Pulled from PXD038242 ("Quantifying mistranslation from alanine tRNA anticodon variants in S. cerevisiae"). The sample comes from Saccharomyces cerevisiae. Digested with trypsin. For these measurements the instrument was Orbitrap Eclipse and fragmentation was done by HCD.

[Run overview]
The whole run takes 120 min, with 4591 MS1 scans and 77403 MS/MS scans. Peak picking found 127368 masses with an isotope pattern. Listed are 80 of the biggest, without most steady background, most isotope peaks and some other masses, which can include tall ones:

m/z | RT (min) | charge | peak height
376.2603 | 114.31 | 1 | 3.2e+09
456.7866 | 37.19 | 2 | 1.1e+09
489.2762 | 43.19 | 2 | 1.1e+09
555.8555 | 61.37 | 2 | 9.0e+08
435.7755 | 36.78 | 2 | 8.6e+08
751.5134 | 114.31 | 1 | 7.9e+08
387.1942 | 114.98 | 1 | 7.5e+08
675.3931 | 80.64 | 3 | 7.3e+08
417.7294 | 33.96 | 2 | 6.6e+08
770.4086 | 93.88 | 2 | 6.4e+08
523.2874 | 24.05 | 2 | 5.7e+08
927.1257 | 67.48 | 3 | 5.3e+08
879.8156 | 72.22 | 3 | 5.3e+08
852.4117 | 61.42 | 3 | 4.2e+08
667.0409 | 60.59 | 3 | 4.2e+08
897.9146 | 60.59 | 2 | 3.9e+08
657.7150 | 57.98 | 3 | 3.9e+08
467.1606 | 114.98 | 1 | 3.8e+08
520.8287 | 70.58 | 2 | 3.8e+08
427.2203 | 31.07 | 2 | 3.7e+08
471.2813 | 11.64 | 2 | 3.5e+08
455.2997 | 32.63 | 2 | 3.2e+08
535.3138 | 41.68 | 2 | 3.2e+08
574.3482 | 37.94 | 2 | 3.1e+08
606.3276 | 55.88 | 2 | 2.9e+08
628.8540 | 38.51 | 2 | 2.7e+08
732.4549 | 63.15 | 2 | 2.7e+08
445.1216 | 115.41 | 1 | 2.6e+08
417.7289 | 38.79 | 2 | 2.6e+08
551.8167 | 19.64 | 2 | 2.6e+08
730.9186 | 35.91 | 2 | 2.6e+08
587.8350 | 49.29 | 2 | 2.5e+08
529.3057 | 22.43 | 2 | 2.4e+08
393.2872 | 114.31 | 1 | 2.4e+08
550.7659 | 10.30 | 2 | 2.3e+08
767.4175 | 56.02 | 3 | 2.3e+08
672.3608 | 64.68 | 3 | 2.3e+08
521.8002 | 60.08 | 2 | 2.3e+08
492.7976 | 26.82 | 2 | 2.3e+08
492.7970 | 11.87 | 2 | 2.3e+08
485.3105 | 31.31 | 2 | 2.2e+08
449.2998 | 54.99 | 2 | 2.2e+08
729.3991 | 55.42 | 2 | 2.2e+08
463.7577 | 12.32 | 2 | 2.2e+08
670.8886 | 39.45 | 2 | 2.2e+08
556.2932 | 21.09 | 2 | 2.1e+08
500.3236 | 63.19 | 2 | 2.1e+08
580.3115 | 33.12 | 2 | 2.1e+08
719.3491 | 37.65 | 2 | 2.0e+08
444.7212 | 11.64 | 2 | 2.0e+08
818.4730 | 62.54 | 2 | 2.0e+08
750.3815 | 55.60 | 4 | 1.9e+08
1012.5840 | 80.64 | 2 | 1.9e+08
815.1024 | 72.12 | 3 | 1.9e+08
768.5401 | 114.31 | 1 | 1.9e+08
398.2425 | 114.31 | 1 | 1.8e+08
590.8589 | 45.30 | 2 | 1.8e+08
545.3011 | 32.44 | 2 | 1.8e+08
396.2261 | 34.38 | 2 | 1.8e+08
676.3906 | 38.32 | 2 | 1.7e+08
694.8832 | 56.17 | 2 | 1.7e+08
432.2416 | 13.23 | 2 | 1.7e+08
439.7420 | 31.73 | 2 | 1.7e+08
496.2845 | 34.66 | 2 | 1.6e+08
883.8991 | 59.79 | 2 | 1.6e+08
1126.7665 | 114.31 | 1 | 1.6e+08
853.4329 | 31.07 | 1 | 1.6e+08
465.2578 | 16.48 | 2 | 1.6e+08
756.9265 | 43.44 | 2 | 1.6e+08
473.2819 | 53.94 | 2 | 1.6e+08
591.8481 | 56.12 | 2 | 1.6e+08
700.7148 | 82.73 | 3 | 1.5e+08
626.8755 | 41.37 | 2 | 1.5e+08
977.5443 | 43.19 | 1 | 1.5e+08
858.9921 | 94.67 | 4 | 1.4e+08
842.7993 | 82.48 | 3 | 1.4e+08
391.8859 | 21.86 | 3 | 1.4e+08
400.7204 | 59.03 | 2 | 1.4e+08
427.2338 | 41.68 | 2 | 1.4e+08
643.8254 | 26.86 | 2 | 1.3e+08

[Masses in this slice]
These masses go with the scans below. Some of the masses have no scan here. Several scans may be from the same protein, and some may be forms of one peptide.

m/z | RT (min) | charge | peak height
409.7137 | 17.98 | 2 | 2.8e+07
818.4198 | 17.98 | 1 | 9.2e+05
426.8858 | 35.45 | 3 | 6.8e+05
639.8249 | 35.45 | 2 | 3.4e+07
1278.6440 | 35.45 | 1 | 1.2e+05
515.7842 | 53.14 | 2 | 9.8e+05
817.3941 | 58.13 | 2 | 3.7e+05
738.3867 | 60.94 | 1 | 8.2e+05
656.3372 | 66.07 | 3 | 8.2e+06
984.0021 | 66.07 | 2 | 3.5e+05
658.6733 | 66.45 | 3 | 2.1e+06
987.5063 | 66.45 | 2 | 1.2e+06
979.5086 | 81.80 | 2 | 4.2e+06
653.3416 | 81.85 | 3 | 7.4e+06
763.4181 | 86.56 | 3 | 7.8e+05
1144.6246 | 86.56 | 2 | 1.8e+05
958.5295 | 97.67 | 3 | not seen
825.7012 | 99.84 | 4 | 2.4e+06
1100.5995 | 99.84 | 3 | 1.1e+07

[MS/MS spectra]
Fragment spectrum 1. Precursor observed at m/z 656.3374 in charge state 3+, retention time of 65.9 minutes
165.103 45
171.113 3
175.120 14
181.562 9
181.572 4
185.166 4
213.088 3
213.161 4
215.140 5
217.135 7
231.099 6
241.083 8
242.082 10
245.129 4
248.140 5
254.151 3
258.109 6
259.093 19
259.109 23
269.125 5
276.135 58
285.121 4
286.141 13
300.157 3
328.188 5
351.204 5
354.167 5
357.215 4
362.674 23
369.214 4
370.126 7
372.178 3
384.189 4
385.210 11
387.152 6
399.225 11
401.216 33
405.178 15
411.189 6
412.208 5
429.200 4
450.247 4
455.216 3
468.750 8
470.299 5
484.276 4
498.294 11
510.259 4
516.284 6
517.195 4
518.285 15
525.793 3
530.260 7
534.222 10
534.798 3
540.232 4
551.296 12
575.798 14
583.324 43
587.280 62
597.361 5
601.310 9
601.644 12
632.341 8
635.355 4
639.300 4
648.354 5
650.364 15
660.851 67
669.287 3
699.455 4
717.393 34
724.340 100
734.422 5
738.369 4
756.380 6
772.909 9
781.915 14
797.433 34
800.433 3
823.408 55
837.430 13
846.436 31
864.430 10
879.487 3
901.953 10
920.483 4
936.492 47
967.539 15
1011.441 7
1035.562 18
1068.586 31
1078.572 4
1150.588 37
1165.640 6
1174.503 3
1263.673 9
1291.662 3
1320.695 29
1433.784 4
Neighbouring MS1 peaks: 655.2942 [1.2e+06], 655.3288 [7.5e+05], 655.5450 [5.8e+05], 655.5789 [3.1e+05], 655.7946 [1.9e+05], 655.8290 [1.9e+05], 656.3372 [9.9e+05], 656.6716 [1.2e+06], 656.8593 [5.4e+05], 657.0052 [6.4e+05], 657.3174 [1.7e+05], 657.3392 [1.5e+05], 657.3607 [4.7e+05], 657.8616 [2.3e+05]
Interpretation: FQEEIGLDVLVHGEPER [very high]
Protein: 5-methyltetrahydropteroyltriglutamate--homocysteine methyltransferase (MET6, P05694)
Fragment matches:
mz,ion
724.340,y6
660.851,y12(2+)
587.280,y5
276.135,b2
823.408,y7
936.492,y8
1150.588,y10
717.393,y13(2+)
401.216,y3
846.436,y15(2+)
1320.695,y12
362.674,y6(2+)
259.109,b2-17
259.093,internal-EE
1035.562,y9
518.285,y9(2+)
405.178,b3
575.798,y10(2+)
175.120,y1
781.915,y14(2+)
837.430,y15-18(2+)
286.141,internal-GLD
385.210,internal-GLDV
399.225,internal-IGLD
534.222,b4
901.953,y16-17(2+)
1263.673,y11
772.909,y14-18(2+)
241.083,internal-EE-18
468.750,y8(2+)
632.341,y11(2+)
530.260,y4
231.099,internal-EE-28
258.109,internal-QE
387.152,internal-QEE
412.208,y7(2+)
328.188,internal-LDV
354.167,internal-EEI-18
248.140,a2
1433.784,y13
213.161,internal-VL
517.195,b4-17
185.166,internal-VL-28
429.200,internal-EEIG
384.189,y3-17
372.178,internal-EEI
171.113,internal-IG
300.157,internal-EIG

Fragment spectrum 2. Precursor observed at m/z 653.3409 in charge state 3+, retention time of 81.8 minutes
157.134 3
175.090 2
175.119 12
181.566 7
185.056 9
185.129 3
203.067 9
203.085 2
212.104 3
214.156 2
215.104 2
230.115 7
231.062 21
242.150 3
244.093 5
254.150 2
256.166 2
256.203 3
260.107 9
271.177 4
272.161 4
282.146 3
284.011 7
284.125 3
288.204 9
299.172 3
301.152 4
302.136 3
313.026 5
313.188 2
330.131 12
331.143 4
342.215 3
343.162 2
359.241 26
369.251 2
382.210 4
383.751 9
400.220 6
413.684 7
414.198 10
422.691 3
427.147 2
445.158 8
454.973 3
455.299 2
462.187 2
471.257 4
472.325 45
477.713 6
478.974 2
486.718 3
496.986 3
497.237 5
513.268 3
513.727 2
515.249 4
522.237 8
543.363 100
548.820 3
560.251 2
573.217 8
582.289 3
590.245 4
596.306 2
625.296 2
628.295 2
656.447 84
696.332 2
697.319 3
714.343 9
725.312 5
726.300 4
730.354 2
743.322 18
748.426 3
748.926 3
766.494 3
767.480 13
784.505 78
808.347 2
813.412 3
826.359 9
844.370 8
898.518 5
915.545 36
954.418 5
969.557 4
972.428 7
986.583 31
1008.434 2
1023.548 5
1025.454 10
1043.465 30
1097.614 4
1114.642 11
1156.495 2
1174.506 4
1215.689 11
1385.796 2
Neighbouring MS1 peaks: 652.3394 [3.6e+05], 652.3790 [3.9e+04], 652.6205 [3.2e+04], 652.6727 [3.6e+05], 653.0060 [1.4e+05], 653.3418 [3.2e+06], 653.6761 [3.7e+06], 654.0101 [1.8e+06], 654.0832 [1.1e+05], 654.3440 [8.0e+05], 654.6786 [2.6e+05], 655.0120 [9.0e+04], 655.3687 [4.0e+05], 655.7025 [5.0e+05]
Interpretation: DDVDQK[+42.0106]TQAMQLALALR [very high]
Protein: 5-methyltetrahydropteroyltriglutamate--homocysteine methyltransferase (MET6, P05694)
Fragment matches:
mz,ion
543.363,y5
656.447,y6
784.505,y7
472.325,y4
915.545,y8
986.583,y9
1043.465,b9
359.241,y3
231.062,b2
743.322,b6
767.480,y7-17
175.119,y1
330.131,b3
1114.642,y10
1215.689,y11
1025.454,b9-18
414.198,internal-DQK[+42.0106]
260.107,internal-MQ
826.359,b7-18
203.067,a2
288.204,y2
573.217,b5
445.158,b4
522.237,b9(2+)
844.370,b7
230.115,internal-TQ
413.684,b7-18(2+)
972.428,b8
400.220,internal-QK[+42.0106]T
477.713,b8-18(2+)
954.418,b8-18
244.093,internal-DQ
898.518,y8-17
725.312,b6-18
969.557,y9-17
382.210,internal-QK[+42.0106]T-18
471.257,internal-K[+42.0106]TQA
515.249,internal-DQK[+42.0106]T
301.152,internal-TQA
272.161,internal-K[+42.0106]T
726.300,b6-17
1174.506,b10
331.143,internal-QAM
1097.614,y10-17
271.177,y2-17
185.129,internal-LA
299.172,internal-QK[+42.0106]
486.718,b8(2+)
513.268,internal-VDQK[+42.0106]
342.215,y3-17
302.136,a3
748.926,y13-18(2+) 13C
157.134,internal-LA-28
212.104,internal-TQ-18
242.150,internal-QL
748.426,y13-18(2+)
422.691,b7(2+)
343.162,internal-VDQ
1156.495,b10-18
175.090,internal-AM-28
214.156,internal-QL-28
215.104,internal-DV
203.085,internal-AM
254.150,internal-K[+42.0106]T-18
1385.796,y12
256.166,internal-ALA
369.251,internal-LALA
455.299,y4-17
427.147,b4-18
513.727,b9-17(2+)
313.188,internal-QLA

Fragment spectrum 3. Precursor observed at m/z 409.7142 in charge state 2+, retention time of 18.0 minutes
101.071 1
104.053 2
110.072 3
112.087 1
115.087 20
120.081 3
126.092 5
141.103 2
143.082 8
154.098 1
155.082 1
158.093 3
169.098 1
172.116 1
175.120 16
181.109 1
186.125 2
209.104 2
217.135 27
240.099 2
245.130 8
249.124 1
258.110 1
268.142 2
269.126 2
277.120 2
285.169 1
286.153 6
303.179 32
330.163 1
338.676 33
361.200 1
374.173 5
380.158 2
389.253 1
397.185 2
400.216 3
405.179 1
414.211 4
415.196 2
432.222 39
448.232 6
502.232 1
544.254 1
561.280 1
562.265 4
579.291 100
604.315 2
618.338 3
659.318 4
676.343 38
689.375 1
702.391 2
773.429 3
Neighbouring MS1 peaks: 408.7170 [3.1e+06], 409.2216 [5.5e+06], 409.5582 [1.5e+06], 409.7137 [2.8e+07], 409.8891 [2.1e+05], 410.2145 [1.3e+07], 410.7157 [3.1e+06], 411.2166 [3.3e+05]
Interpretation: AAPFEQR [high]
Protein: 5-methyltetrahydropteroyltriglutamate--homocysteine methyltransferase (MET6, P05694)
Fragment matches:
mz,ion
579.291,y4
432.222,y3
676.343,y5
338.676,y5(2+)
303.179,y2
217.135,internal-PF-28
115.087,a2
175.120,y1
245.130,internal-PF
143.082,b2
286.153,y2-17
374.173,internal-PFE
414.211,y3-18
562.265,y4-17
659.318,y5-17
158.093,y1-17
120.081,F immonium
415.196,y3-17
277.120,internal-FE
240.099,internal-EQ-18
141.103,internal-AP-28
249.124,internal-FE-28
502.232,internal-PFEQ
561.280,y4-18
405.179,internal-FEQ
112.087,R-17 immonium
258.110,internal-EQ
101.071,Q immonium
285.169,y2-18
330.163,y5-17(2+)
169.098,internal-AP

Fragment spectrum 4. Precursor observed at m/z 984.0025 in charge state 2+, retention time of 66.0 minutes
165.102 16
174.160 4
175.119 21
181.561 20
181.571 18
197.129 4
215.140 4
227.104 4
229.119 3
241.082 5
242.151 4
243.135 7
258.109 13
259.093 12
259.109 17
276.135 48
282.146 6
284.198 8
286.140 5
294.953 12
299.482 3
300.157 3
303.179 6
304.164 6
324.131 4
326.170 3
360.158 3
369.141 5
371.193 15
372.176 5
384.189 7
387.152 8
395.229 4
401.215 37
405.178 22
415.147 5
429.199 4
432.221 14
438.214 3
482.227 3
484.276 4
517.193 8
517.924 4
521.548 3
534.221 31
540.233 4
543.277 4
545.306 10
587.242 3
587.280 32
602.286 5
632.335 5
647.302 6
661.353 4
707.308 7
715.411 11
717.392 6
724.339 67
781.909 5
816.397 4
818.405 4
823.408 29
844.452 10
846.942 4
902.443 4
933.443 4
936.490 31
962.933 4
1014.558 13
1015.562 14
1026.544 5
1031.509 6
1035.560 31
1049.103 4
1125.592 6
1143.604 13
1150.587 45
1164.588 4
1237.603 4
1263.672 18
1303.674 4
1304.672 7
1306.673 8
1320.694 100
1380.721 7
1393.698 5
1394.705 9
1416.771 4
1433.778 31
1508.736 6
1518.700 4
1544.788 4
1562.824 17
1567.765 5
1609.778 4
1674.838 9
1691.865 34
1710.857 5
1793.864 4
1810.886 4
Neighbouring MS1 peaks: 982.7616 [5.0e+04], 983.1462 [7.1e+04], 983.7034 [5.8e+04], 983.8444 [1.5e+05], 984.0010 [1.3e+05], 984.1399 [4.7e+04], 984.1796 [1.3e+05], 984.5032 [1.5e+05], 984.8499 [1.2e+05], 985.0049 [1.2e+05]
The same neutral mass as scan 1, in a different charge state and at about the same time. The peaks in common include scan 1's y9, y10, y11, y11(2+), y12, y13, y13(2+) and y14(2+).
Interpretation: FQEEIGLDVLVHGEPER [very high]
Protein: 5-methyltetrahydropteroyltriglutamate--homocysteine methyltransferase (MET6, P05694)
Fragment matches:
mz,ion
1320.694,y12
724.339,y6
276.135,b2
1150.587,y10
401.215,y3
1691.865,y15
587.280,y5
534.221,b4
936.490,y8
1433.778,y13
1035.560,y9
823.408,y7
405.178,b3
175.119,y1
1263.672,y11
259.109,b2-17
1562.824,y14
258.109,internal-QE
259.093,internal-EE
1674.838,y15-17
517.193,b4-17
387.152,internal-QEE
284.198,internal-IGL
243.135,internal-EI
384.189,y3-17
707.308,y6-17
1380.721,b12
1304.672,y12-17 13C
304.164,y2
717.392,y13(2+)
282.146,internal-EIG-18
647.302,b5
1031.509,b9
369.141,internal-QEE-18
241.082,internal-EE-18
372.176,internal-EEI
286.140,internal-GLD
781.909,y14(2+)
632.335,y11(2+)
1303.674,y12-17
215.140,internal-EI-28
227.104,internal-EP
324.131,internal-HGE
429.199,internal-EEIG
229.119,internal-LD
300.157,internal-EIG

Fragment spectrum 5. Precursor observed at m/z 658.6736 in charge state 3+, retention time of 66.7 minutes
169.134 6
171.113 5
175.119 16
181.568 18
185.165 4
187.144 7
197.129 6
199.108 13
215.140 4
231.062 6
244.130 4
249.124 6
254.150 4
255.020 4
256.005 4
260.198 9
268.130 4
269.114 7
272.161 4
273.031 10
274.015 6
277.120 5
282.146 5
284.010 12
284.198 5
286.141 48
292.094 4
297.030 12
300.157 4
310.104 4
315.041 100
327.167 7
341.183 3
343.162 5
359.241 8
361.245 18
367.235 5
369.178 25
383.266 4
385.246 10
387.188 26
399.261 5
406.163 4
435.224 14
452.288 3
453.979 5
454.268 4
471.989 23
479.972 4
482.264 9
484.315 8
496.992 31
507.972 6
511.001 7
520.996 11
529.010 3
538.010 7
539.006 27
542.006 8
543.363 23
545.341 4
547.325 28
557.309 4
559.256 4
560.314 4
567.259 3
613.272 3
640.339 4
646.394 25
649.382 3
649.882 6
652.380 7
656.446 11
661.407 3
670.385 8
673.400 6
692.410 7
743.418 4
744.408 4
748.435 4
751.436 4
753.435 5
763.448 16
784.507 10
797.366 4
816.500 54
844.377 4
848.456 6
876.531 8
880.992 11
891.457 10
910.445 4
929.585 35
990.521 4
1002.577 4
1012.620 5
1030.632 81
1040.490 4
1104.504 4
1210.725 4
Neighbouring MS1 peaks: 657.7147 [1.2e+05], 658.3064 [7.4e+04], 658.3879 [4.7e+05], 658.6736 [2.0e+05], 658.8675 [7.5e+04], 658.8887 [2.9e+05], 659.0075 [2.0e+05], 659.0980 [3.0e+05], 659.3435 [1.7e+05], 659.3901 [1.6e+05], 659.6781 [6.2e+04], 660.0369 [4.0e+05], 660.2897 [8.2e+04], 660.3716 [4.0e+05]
Compared with scan 2, the neutral mass is about 16.00 Da heavier. Shared peaks include that scan's b2, b7, y1, y3, y5, y6 and y7. Shifted by that mass: that scan's y9 to 1002.577.
Interpretation: DDVDQK[+42.0106]TQAM[+15.9949]QLALALR [high]
Protein: 5-methyltetrahydropteroyltriglutamate--homocysteine methyltransferase (MET6, P05694)
Fragment matches:
mz,ion
543.363,y5
175.119,y1
656.446,y6
784.507,y7
359.241,y3
231.062,b2
1002.577,y9
557.309,y10-17(2+)
844.377,b7

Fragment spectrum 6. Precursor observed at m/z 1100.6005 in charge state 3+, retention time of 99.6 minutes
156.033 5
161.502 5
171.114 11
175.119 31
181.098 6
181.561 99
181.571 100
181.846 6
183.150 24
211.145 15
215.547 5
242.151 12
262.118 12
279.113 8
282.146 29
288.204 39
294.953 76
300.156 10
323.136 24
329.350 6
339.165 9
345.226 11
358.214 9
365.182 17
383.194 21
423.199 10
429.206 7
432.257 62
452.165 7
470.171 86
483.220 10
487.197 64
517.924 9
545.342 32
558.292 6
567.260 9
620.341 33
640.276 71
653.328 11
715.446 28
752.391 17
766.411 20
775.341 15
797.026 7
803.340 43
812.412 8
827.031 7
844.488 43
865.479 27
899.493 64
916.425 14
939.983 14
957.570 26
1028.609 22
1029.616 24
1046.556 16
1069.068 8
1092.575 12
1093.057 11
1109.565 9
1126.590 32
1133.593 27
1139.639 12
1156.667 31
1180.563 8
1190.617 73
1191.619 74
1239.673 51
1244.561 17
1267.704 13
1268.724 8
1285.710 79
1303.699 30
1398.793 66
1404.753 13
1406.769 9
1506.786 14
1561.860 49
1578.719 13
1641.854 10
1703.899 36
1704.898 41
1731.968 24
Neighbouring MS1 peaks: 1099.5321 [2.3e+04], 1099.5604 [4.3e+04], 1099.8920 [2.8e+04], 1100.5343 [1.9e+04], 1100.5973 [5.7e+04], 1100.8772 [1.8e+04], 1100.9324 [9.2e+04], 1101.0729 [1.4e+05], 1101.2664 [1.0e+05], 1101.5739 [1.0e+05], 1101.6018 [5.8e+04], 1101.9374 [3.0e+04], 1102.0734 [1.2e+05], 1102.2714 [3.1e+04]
Interpretation: LPEQQK[+42.0106]VFNLPLFPTTTIGSFPQTK[+42.0106]DIR [low]
Protein: 5-methyltetrahydropteroyltriglutamate--homocysteine methyltransferase (MET6, P05694), if the peptide is right
Fragment matches:
mz,ion
1191.619,y10 13C
1190.617,y10
899.493,y7
1239.673,b10
1704.898,y15 13C
288.204,y2
1703.899,y15
620.341,b10(2+)
1126.590,b9
175.119,y1
1303.699,y11
282.146,internal-PTT-18
865.479,b7
1133.593,y9
183.150,a2
766.411,b6
752.391,internal-PEQQK[+42.0106]V
1046.556,y8
211.145,b2
1506.786,b26(2+)
1404.753,y12
653.328,internal-PEQQK[+42.0106]
300.156,internal-PTT
483.220,internal-PEQQ
1109.565,b9-17
358.214,internal-PLF
558.292,y9-18(2+)

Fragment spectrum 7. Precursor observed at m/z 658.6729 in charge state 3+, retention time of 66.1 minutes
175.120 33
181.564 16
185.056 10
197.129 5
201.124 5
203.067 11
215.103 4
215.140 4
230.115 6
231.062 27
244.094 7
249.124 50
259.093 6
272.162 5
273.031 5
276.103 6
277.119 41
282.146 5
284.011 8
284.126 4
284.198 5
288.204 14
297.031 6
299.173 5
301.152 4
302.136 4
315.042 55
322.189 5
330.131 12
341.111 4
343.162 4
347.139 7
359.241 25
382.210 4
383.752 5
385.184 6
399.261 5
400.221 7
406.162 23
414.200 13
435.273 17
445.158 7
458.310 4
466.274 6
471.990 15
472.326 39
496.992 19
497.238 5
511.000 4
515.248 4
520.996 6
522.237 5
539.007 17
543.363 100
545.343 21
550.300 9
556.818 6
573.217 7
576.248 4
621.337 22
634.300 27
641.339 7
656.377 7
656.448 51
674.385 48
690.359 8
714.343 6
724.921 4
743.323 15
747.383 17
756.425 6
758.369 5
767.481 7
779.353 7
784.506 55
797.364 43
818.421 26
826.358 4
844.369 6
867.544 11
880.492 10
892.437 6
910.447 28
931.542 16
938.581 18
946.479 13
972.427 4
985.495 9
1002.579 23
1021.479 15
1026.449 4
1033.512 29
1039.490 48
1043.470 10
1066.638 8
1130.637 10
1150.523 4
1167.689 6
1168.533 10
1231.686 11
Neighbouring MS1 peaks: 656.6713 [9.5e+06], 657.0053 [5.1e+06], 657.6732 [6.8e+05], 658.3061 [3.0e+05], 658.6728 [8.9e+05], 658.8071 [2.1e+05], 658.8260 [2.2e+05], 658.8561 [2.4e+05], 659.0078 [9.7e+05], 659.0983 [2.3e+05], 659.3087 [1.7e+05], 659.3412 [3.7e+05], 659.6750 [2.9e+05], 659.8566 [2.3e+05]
The same precursor as scan 5. The peaks in common include scan 5's b2, b7, y1, y3, y5, y6, y7 and y9.
Interpretation: DDVDQK[+42.0106]TQAM[+15.9949]QLALALR [very high]
Protein: 5-methyltetrahydropteroyltriglutamate--homocysteine methyltransferase (MET6, P05694)
Fragment matches:
mz,ion
543.363,y5
784.506,y7
656.448,y6
472.326,y4
175.120,y1
231.062,b2
359.241,y3
1002.579,y9
938.581,y9-64
931.542,y8
743.323,b6
288.204,y2
414.200,internal-DQK[+42.0106]
330.131,b3
203.067,a2
1231.686,y11
867.544,y8-64
1130.637,y10
1043.470,b9
1066.638,y10-64
767.481,y7-17
573.217,b5
347.139,internal-QAM[+15.9949]
400.221,internal-QK[+42.0106]T
445.158,b4
1167.689,y11-64
844.369,b7
756.425,y13-18(2+)
466.274,y8(2+)
522.237,b9(2+)
343.162,internal-VDQ
515.248,internal-DQK[+42.0106]T
826.358,b7-18
301.152,internal-TQA
382.210,internal-QK[+42.0106]T-18
1026.449,b9-17
972.427,b8
302.136,a3
Probable second peptide in the scan: GLLSQAIGC[+57.0215]IER [z=2] - b3 284.198, y5 634.300, y6 747.383, y7 818.421, y8 946.479, y9 1033.512

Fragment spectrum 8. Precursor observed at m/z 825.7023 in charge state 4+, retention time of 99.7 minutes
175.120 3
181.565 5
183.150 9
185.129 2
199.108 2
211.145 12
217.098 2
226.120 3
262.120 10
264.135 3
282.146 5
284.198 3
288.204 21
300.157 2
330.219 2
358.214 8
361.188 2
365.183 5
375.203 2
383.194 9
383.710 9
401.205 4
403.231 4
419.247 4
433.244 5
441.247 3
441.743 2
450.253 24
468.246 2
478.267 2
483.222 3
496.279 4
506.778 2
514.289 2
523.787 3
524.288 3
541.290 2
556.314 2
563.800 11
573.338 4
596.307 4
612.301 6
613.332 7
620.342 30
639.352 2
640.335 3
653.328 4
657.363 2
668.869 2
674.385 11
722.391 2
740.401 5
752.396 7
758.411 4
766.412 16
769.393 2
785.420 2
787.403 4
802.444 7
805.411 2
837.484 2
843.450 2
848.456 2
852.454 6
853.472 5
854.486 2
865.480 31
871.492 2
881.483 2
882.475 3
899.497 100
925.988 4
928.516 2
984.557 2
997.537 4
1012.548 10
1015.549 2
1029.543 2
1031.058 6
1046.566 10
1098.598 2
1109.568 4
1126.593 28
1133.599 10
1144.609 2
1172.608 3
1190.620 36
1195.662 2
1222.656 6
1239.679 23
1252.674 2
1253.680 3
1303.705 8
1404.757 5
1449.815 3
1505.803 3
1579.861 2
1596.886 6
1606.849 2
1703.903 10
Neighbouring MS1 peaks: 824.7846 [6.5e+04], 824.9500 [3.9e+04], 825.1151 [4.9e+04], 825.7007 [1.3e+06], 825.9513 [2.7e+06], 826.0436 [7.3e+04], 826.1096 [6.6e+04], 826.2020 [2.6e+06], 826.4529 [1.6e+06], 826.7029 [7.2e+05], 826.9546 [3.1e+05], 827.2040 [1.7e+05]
Interpretation: LPEQQK[+42.0106]VFNLPLFPTTTIGSFPQTK[+42.0106]DIR [high]
Protein: 5-methyltetrahydropteroyltriglutamate--homocysteine methyltransferase (MET6, P05694)
Fragment matches:
mz,ion
899.497,y7
1190.620,y10
865.480,b7
620.342,b10(2+)
1126.593,b9
450.253,y7(2+)
1239.679,b10
288.204,y2
766.412,b6
211.145,b2
563.800,b9(2+)
674.385,y5
262.120,internal-FN
1012.548,b8
1703.903,y15
1046.566,y8
1133.599,y9
183.150,a2
383.710,b6(2+)
1303.705,y11
358.214,internal-PLF
802.444,y6
752.396,internal-PEQQK[+42.0106]V
1031.058,y18(2+)
1222.656,b10-17
1596.886,b13
612.301,internal-PQTK[+42.0106]D
852.454,y15(2+)
282.146,internal-PTT-18
1404.757,y12
433.244,b7(2+)
653.328,internal-PEQQK[+42.0106]
596.307,b5
401.205,internal-PTTT
925.988,y16(2+)
1109.568,b9-17
573.338,y4
403.231,y3
1505.803,y13
524.288,y8(2+) 13C
175.120,y1
1449.815,b12
523.787,y8(2+)
882.475,y7-17
441.247,y7-18(2+)
226.120,internal-PQ
1172.608,y10-18
483.222,internal-PEQQ
441.743,y7-17(2+)
199.108,internal-PT
514.289,internal-PTTTI
848.456,b7-17
506.778,b8(2+)
837.484,a7
785.420,y6-17
984.557,a8
1029.543,y8-17
881.483,y7-18
1579.861,b13-17
1098.598,a9
657.363,y5-17
668.869,b11(2+)
1606.849,y14
375.203,internal-FNL
556.314,y4-17
300.157,internal-PTT
843.450,y15-18(2+)
468.246,b4
361.188,internal-VFN

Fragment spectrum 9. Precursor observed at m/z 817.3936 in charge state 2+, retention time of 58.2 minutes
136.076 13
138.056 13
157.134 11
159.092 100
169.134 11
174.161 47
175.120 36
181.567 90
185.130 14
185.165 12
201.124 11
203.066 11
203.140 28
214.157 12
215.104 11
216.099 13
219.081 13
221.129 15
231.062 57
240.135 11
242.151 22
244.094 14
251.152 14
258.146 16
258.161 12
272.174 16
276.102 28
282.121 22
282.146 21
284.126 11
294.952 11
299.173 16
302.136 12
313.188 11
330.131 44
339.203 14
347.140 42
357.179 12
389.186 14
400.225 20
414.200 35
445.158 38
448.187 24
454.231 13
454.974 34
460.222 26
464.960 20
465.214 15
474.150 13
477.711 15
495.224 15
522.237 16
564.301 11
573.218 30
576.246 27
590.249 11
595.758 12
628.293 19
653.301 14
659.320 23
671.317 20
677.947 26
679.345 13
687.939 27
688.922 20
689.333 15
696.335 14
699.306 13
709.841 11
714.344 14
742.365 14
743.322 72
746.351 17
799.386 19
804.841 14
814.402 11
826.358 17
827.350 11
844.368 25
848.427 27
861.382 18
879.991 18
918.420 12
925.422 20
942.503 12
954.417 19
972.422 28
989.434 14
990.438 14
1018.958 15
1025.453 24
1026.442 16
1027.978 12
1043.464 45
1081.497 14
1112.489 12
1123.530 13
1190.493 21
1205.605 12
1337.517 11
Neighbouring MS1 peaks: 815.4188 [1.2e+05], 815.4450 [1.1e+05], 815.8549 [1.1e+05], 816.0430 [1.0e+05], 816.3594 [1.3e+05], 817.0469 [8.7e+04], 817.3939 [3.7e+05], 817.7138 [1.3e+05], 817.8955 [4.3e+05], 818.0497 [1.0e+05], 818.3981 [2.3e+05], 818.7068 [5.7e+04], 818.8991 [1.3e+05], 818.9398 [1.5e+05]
Relative to scan 7, the neutral mass is about 340.22 Da lighter. Recurring here: scan 7's b3, b4, b5, b6, b7, b8, b9 and b9(2+). Shifted by that mass: scan 7's y5 to 203.140 (y2 here).
Interpretation: DDVDQK[+42.0106]TQAM[+15.9949]QLAL [very high]
Protein: 5-methyltetrahydropteroyltriglutamate--homocysteine methyltransferase (MET6, P05694)
Fragment matches:
mz,ion
743.322,b6
231.062,b2
1043.464,b9
330.131,b3
347.140,internal-QAM[+15.9949]
445.158,b4
414.200,internal-DQK[+42.0106]
573.218,b5
972.422,b8
203.140,y2
460.222,internal-AM[+15.9949]QL
844.368,b7
1025.453,b9-18
448.187,internal-TQAM[+15.9949]
1190.493,b10
954.417,b8-18
826.358,b7-18
522.237,b9(2+)
1026.442,b9-17
477.711,b8-18(2+)
389.186,internal-M[+15.9949]QL
185.130,y2-18
595.758,b10(2+)
302.136,a3
203.066,a2
313.188,internal-QLA
827.350,b7-17

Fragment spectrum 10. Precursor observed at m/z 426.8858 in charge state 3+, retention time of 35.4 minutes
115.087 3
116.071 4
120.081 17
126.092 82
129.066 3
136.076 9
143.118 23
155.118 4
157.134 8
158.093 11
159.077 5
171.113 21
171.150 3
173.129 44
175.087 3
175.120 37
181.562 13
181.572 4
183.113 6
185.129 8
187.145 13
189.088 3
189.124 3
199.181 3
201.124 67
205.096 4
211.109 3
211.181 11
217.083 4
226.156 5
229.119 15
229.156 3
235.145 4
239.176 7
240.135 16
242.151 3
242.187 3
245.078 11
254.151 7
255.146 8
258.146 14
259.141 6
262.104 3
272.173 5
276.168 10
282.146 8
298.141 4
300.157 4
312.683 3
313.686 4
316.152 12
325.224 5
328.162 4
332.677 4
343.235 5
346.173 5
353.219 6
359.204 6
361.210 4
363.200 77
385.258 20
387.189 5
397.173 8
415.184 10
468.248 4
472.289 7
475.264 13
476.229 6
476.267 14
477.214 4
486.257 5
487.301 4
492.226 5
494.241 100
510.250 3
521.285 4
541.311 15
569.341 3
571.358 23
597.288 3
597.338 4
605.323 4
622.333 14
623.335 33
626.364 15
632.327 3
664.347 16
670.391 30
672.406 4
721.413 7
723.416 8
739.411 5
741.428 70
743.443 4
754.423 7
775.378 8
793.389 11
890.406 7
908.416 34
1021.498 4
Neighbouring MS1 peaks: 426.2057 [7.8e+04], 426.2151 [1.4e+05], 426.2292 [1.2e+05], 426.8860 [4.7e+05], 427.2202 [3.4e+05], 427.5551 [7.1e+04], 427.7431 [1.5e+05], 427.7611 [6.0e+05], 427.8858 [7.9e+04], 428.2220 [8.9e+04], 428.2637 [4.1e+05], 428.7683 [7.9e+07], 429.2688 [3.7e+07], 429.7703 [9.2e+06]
Interpretation: VASIDEK[+42.0106]MSTR [very high]
Protein: 5-methyltetrahydropteroyltriglutamate--homocysteine methyltransferase (MET6, P05694)
Fragment matches:
mz,ion
494.241,y4
126.092,K(ac)-17 immonium
363.200,y3
175.120,y1
908.416,y7
143.118,a2
171.113,b2
664.347,y5
240.135,b3-18
258.146,b3
316.152,internal-SID
793.389,y6
158.093,y1-17
415.184,internal-DEK[+42.0106]
276.168,y2
775.378,y6-18
397.173,internal-DEK[+42.0106]-18
890.406,y7-18
259.141,y2-17
476.229,y4-18
353.219,b4-18
346.173,y3-17
486.257,b5
387.189,internal-ASID
468.248,b5-18
477.214,y4-17
332.677,y5(2+)
1021.498,y8
298.141,internal-SID-18
597.288,b6-18

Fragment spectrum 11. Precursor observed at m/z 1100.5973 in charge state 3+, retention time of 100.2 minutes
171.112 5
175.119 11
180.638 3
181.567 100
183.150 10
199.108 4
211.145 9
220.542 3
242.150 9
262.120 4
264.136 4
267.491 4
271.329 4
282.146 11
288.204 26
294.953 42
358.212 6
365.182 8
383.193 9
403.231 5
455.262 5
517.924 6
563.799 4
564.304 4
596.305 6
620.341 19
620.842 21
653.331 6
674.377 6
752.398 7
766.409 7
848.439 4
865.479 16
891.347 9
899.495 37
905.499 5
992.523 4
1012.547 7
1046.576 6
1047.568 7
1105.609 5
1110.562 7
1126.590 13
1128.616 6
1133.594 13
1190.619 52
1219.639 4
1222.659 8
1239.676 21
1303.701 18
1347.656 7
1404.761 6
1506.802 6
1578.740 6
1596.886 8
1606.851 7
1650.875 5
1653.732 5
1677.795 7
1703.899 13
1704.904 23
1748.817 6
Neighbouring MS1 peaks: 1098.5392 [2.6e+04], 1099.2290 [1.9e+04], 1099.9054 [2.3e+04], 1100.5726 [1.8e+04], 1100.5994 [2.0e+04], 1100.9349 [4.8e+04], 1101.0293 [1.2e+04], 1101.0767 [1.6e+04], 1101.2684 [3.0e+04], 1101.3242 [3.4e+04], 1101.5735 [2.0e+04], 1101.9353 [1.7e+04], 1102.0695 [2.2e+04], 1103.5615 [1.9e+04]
The same neutral mass as scan 8, at another charge. The peaks in common include that scan's y3, y7, y9, y10, y11, y12, y14 and y15.
Interpretation: LPEQQK[+42.0106]VFNLPLFPTTTIGSFPQTK[+42.0106]DIR [high]
Protein: 5-methyltetrahydropteroyltriglutamate--homocysteine methyltransferase (MET6, P05694)
Fragment matches:
mz,ion
1190.619,y10
899.495,y7
288.204,y2
1704.904,y15 13C
620.842,b10(2+) 13C
1239.676,b10
620.341,b10(2+)
1303.701,y11
865.479,b7
1133.594,y9
1703.899,y15
1126.590,b9
175.119,y1
183.150,a2
211.145,b2
1222.659,b10-17
1596.886,b13
766.409,b6
752.398,internal-PEQQK[+42.0106]V
1012.547,b8
1606.851,y14
1404.761,y12
358.212,internal-PLF
653.331,internal-PEQQK[+42.0106]
1506.802,b26(2+)
596.305,b5
403.231,y3
171.112,internal-IG
564.304,b9(2+) 13C
563.799,b9(2+)
262.120,internal-FN
199.108,internal-PT

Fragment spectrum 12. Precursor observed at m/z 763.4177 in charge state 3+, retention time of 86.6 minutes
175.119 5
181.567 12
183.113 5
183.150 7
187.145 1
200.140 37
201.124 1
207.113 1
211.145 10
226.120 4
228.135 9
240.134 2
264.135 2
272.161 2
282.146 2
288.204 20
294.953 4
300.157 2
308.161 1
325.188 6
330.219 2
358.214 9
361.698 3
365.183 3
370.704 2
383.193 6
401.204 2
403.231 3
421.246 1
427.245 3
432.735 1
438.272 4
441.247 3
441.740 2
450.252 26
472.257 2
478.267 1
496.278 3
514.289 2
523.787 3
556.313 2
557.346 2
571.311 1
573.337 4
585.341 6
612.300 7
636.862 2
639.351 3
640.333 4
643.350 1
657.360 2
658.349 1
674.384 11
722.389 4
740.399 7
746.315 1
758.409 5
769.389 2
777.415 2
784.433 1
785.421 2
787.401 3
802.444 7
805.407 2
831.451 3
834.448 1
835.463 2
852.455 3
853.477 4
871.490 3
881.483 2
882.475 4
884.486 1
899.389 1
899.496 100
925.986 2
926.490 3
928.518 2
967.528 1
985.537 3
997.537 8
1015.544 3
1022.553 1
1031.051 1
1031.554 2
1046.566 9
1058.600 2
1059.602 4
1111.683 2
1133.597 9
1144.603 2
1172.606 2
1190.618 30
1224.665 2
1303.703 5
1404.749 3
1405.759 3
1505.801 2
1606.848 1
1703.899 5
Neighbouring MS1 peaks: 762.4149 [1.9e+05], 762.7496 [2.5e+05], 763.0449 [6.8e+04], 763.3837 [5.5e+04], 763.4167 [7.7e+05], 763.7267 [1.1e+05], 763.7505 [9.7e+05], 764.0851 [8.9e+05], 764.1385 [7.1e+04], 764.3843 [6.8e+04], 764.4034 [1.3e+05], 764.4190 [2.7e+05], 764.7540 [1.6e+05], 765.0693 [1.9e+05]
Relative to scan 11, the neutral mass is about 1011.54 Da lighter. Shared peaks include scan 11's y3, y7, y9, y10, y11, y12, y14 and y15. Shifted by that mass: scan 11's b10 to 228.135 (b2 here), b13 to 585.341 (b5 here).
Interpretation: NLPLFPTTTIGSFPQTK[+42.0106]DIR [very high]
Protein: 5-methyltetrahydropteroyltriglutamate--homocysteine methyltransferase (MET6, P05694)
Fragment matches:
mz,ion
899.496,y7
200.140,a2
1190.618,y10
450.252,y7(2+)
288.204,y2
674.384,y5
211.145,internal-LP
1133.597,y9
228.135,b2
358.214,internal-PLF
1046.566,y8
612.300,internal-PQTK[+42.0106]D
802.444,y6
183.150,internal-LP-28
325.188,b3
585.341,b5
1703.899,y15
1303.703,y11
175.119,y1
226.120,internal-PQ
573.337,y4
882.475,y7-17
438.272,b4
926.490,y16(2+) 13C
852.455,y15(2+)
523.787,y8(2+)
1405.759,y12 13C
1404.749,y12
985.537,b9
441.247,y7-18(2+)
403.231,y3
1031.554,y18(2+) 13C
401.204,internal-PTTT
282.146,internal-PTT-18
657.360,y5-17
556.313,y4-17
1505.801,y13
557.346,a5
1172.606,y10-18
785.421,y6-17
1224.665,b12-18
925.986,y16(2+)
514.289,internal-PTTTI
300.157,internal-PTT
441.740,y7-17(2+)
881.483,y7-18
272.161,internal-TK[+42.0106]
967.528,b9-18
1606.848,y14
884.486,b8
1022.553,y18-17(2+)
571.311,internal-PTTTIG
421.246,b4-17
784.433,y6-18
308.161,b3-17
643.350,y11-18(2+)
1031.051,y18(2+)

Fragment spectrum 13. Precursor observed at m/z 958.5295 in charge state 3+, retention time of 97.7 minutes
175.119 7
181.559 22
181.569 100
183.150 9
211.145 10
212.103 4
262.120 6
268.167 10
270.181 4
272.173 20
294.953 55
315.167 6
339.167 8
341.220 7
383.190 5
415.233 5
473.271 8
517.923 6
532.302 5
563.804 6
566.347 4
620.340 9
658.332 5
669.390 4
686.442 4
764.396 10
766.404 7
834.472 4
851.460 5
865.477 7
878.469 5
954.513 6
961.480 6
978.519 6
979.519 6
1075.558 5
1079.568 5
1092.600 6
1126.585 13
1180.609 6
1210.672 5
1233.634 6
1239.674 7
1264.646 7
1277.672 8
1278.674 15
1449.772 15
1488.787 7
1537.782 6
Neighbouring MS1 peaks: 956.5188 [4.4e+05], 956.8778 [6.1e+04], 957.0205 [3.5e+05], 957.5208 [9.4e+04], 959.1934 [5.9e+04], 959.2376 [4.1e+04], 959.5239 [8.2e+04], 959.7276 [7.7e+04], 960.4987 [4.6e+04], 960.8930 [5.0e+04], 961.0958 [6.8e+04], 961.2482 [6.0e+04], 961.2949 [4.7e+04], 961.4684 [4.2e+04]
Relative to scan 11, this peptide measures about 426.20 Da lighter. Recurring here: that scan's b2, b6, b7, b9, b9(2+) and b10. Shifted by that mass: scan 11's y15 to 1277.672 (y12 here).
Interpretation: LPEQQK[+42.0106]VFNLPLFPTTTIGSFPQTK [moderate]; else [+42.0106]-LPEQQKVFNLPLFPTTTIGSFPQTK [very low]
Protein: 5-methyltetrahydropteroyltriglutamate--homocysteine methyltransferase (MET6, P05694)
Fragment matches under the best match:
mz,ion
1126.585,b9
764.396,y7
211.145,b2
620.340,y5
183.150,a2
473.271,y4
1277.672,y12
1239.674,b10
865.477,b7
766.404,b6
961.480,y9-17
1180.609,y11
979.519,y9 13C
978.519,y9
563.804,b9(2+)
1079.568,y10

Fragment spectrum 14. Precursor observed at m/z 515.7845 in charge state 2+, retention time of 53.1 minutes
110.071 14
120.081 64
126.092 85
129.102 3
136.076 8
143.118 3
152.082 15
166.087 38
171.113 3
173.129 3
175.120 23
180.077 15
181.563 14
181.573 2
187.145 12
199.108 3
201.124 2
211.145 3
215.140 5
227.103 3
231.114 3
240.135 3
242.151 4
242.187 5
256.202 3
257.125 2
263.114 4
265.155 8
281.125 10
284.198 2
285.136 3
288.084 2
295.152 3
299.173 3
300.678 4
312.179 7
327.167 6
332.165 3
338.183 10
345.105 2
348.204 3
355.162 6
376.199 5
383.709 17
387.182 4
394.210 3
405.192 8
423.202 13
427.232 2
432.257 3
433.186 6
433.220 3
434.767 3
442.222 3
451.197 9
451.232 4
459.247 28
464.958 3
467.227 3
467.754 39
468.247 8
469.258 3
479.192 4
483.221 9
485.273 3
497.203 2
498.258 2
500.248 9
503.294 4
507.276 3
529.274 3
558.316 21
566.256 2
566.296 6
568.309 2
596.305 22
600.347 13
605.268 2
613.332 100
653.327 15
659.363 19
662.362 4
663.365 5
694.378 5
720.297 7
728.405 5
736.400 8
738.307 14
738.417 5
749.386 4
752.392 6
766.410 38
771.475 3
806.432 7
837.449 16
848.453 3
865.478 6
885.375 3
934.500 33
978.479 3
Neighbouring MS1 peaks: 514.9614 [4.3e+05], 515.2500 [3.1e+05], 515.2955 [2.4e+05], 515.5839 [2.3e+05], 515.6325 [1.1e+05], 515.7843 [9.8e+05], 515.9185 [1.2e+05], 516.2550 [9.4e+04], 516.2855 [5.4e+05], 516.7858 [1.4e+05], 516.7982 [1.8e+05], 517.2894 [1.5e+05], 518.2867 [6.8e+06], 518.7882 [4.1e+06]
Against scan 11, the neutral mass is about 2269.22 Da lighter. Shared peaks include scan 11's b2, b5, b6 and b7.
Interpretation: LPEQQK[+42.0106]VF [very high]
Protein: 5-methyltetrahydropteroyltriglutamate--homocysteine methyltransferase (MET6, P05694)
Fragment matches:
mz,ion
126.092,K(ac)-17 immonium
120.081,F immonium
766.410,b6
166.087,y1
596.305,b5
383.709,b6(2+)
653.327,internal-PEQQK[+42.0106]
483.221,internal-PEQQ
265.155,y2
468.247,b4
865.478,b7
752.392,internal-PEQQK[+42.0106]V
355.162,internal-PEQ
738.417,a6
749.386,b6-17
211.145,b2
848.453,b7-17
143.118,K(ac) immonium
427.232,internal-QQK[+42.0106]
568.309,a5

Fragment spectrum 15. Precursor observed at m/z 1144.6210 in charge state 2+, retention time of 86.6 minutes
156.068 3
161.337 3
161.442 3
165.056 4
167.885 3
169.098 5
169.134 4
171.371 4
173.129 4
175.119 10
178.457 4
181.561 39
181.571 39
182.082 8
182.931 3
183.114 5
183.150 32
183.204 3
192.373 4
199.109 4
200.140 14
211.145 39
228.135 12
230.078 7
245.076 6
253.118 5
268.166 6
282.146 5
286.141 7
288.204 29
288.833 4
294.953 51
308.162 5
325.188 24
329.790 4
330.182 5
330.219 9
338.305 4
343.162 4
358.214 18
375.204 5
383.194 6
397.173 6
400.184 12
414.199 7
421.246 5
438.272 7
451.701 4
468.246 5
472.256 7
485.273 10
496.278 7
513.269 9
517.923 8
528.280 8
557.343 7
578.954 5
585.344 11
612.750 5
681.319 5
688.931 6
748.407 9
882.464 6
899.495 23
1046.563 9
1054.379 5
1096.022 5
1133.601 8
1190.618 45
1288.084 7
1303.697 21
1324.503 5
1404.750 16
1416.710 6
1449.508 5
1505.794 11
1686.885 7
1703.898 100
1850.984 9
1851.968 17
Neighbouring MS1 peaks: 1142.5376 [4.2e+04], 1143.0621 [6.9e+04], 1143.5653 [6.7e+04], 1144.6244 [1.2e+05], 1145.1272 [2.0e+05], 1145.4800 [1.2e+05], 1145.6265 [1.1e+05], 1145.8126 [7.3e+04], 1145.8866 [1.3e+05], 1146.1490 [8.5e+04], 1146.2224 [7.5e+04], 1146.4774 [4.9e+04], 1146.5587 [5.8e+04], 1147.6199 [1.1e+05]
Same neutral mass as scan 12, in a different charge state and at about the same time. The peaks in common include scan 12's y7, y8, y9, y10, y11, y12, y13 and y15.
Interpretation: NLPLFPTTTIGSFPQTK[+42.0106]DIR [very high]
Protein: 5-methyltetrahydropteroyltriglutamate--homocysteine methyltransferase (MET6, P05694)
Fragment matches:
mz,ion
1703.898,y15
1190.618,y10
211.145,internal-LP
183.150,internal-LP-28
288.204,y2
325.188,b3
899.495,y7
1303.697,y11
358.214,internal-PLF
1404.750,y12
200.140,a2
228.135,b2
585.344,b5
1505.794,y13
175.119,y1
1046.563,y8
1850.984,y16
1133.601,y9
438.272,b4
557.343,a5
286.141,internal-K[+42.0106]D
1686.885,y15-17
882.464,y7-17
421.246,b4-17
308.162,b3-17
199.109,internal-PT

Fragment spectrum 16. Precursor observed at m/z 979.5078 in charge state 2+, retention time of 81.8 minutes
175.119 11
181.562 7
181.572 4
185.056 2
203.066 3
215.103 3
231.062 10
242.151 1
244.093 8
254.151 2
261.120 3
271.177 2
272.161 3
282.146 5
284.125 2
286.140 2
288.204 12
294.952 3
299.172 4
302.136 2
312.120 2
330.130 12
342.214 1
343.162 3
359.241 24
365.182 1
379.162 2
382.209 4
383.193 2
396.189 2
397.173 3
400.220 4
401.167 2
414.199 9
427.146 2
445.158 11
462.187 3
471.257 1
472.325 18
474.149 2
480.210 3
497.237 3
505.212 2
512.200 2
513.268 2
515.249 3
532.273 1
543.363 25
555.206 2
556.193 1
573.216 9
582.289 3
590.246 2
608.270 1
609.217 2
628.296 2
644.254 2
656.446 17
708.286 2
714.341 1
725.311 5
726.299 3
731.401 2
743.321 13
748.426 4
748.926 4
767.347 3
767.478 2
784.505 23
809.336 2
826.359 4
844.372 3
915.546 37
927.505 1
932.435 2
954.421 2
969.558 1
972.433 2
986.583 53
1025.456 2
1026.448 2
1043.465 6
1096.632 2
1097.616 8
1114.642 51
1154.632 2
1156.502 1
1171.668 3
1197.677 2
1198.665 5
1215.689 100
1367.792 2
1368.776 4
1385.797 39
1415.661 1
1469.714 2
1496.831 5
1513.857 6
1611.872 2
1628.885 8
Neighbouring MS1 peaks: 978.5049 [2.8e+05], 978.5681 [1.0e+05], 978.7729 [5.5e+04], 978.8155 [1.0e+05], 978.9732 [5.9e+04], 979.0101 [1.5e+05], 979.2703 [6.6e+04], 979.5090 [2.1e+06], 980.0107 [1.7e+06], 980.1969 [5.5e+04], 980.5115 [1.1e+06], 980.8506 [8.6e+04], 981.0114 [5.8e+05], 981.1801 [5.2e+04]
The same neutral mass as scan 2, at another charge and at about the same time. Shared peaks include that scan's y5, y6, y7, y8, y9, y10, y11 and y12.
Interpretation: DDVDQK[+42.0106]TQAMQLALALR [very high]
Protein: 5-methyltetrahydropteroyltriglutamate--homocysteine methyltransferase (MET6, P05694)
Fragment matches:
mz,ion
1215.689,y11
986.583,y9
1114.642,y10
1385.797,y12
915.546,y8
543.363,y5
359.241,y3
784.505,y7
472.325,y4
656.446,y6
743.321,b6
330.130,b3
288.204,y2
445.158,b4
175.119,y1
231.062,b2
414.199,internal-DQK[+42.0106]
573.216,b5
1628.885,y14
1097.616,y10-17
244.093,internal-DQ
1513.857,y13
1043.465,b9
1496.831,y13-17
1198.665,y11-17
725.311,b6-18
299.172,internal-QK[+42.0106]
748.926,y13-18(2+) 13C
748.426,y13-18(2+)
1368.776,y12-17
382.209,internal-QK[+42.0106]T-18
400.220,internal-QK[+42.0106]T
826.359,b7-18
844.372,b7
343.162,internal-VDQ
272.161,internal-K[+42.0106]T
515.249,internal-DQK[+42.0106]T
215.103,internal-DV
203.066,a2
726.299,b6-17
513.268,internal-VDQK[+42.0106]
1026.448,b9-17
302.136,a3
555.206,b5-18
1025.456,b9-18
767.478,y7-17
972.433,b8
271.177,y2-17
1367.792,y12-18
427.146,b4-18
1197.677,y11-18
254.151,internal-K[+42.0106]T-18
312.120,b3-18
954.421,b8-18
556.193,b5-17
471.257,internal-K[+42.0106]TQA
1415.661,b12
342.214,y3-17
969.558,y9-17
1156.502,b10-18
242.151,internal-QL

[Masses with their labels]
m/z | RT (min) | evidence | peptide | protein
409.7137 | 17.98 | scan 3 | AAPFEQR | MET6
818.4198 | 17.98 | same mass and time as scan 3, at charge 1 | AAPFEQR | MET6
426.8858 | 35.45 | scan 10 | VASIDEK[+42.0106]MSTR | MET6
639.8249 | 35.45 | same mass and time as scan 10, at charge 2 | VASIDEK[+42.0106]MSTR | MET6
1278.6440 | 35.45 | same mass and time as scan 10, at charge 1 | VASIDEK[+42.0106]MSTR | MET6
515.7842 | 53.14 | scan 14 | LPEQQK[+42.0106]VF | MET6
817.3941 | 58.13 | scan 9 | DDVDQK[+42.0106]TQAM[+15.9949]QLAL | MET6
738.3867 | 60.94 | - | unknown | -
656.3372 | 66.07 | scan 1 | FQEEIGLDVLVHGEPER | MET6
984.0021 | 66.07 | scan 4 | FQEEIGLDVLVHGEPER | MET6
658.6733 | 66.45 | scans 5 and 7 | DDVDQK[+42.0106]TQAM[+15.9949]QLALALR | MET6
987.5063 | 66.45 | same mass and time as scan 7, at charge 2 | DDVDQK[+42.0106]TQAM[+15.9949]QLALALR | MET6
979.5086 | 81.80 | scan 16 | DDVDQK[+42.0106]TQAMQLALALR | MET6
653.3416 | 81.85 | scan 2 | DDVDQK[+42.0106]TQAMQLALALR | MET6
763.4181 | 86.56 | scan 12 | NLPLFPTTTIGSFPQTK[+42.0106]DIR | MET6
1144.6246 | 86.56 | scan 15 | NLPLFPTTTIGSFPQTK[+42.0106]DIR | MET6
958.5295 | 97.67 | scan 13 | LPEQQK[+42.0106]VFNLPLFPTTTIGSFPQTK (site uncertain) | MET6
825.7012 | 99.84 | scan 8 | LPEQQK[+42.0106]VFNLPLFPTTTIGSFPQTK[+42.0106]DIR | MET6
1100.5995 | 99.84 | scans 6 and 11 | LPEQQK[+42.0106]VFNLPLFPTTTIGSFPQTK[+42.0106]DIR | MET6

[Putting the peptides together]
- Scans 1, 2, 3, 4, 5, 7, 8, 9, 10, 11, 12, 13, 14, 15 and 16: 9 peptides of 5-methyltetrahydropteroyltriglutamate--homocysteine methyltransferase (MET6, P05694). These scans cover residues 409-454, 484-500 and 579-595 of its 767 residues. Scan 6 may belong here too.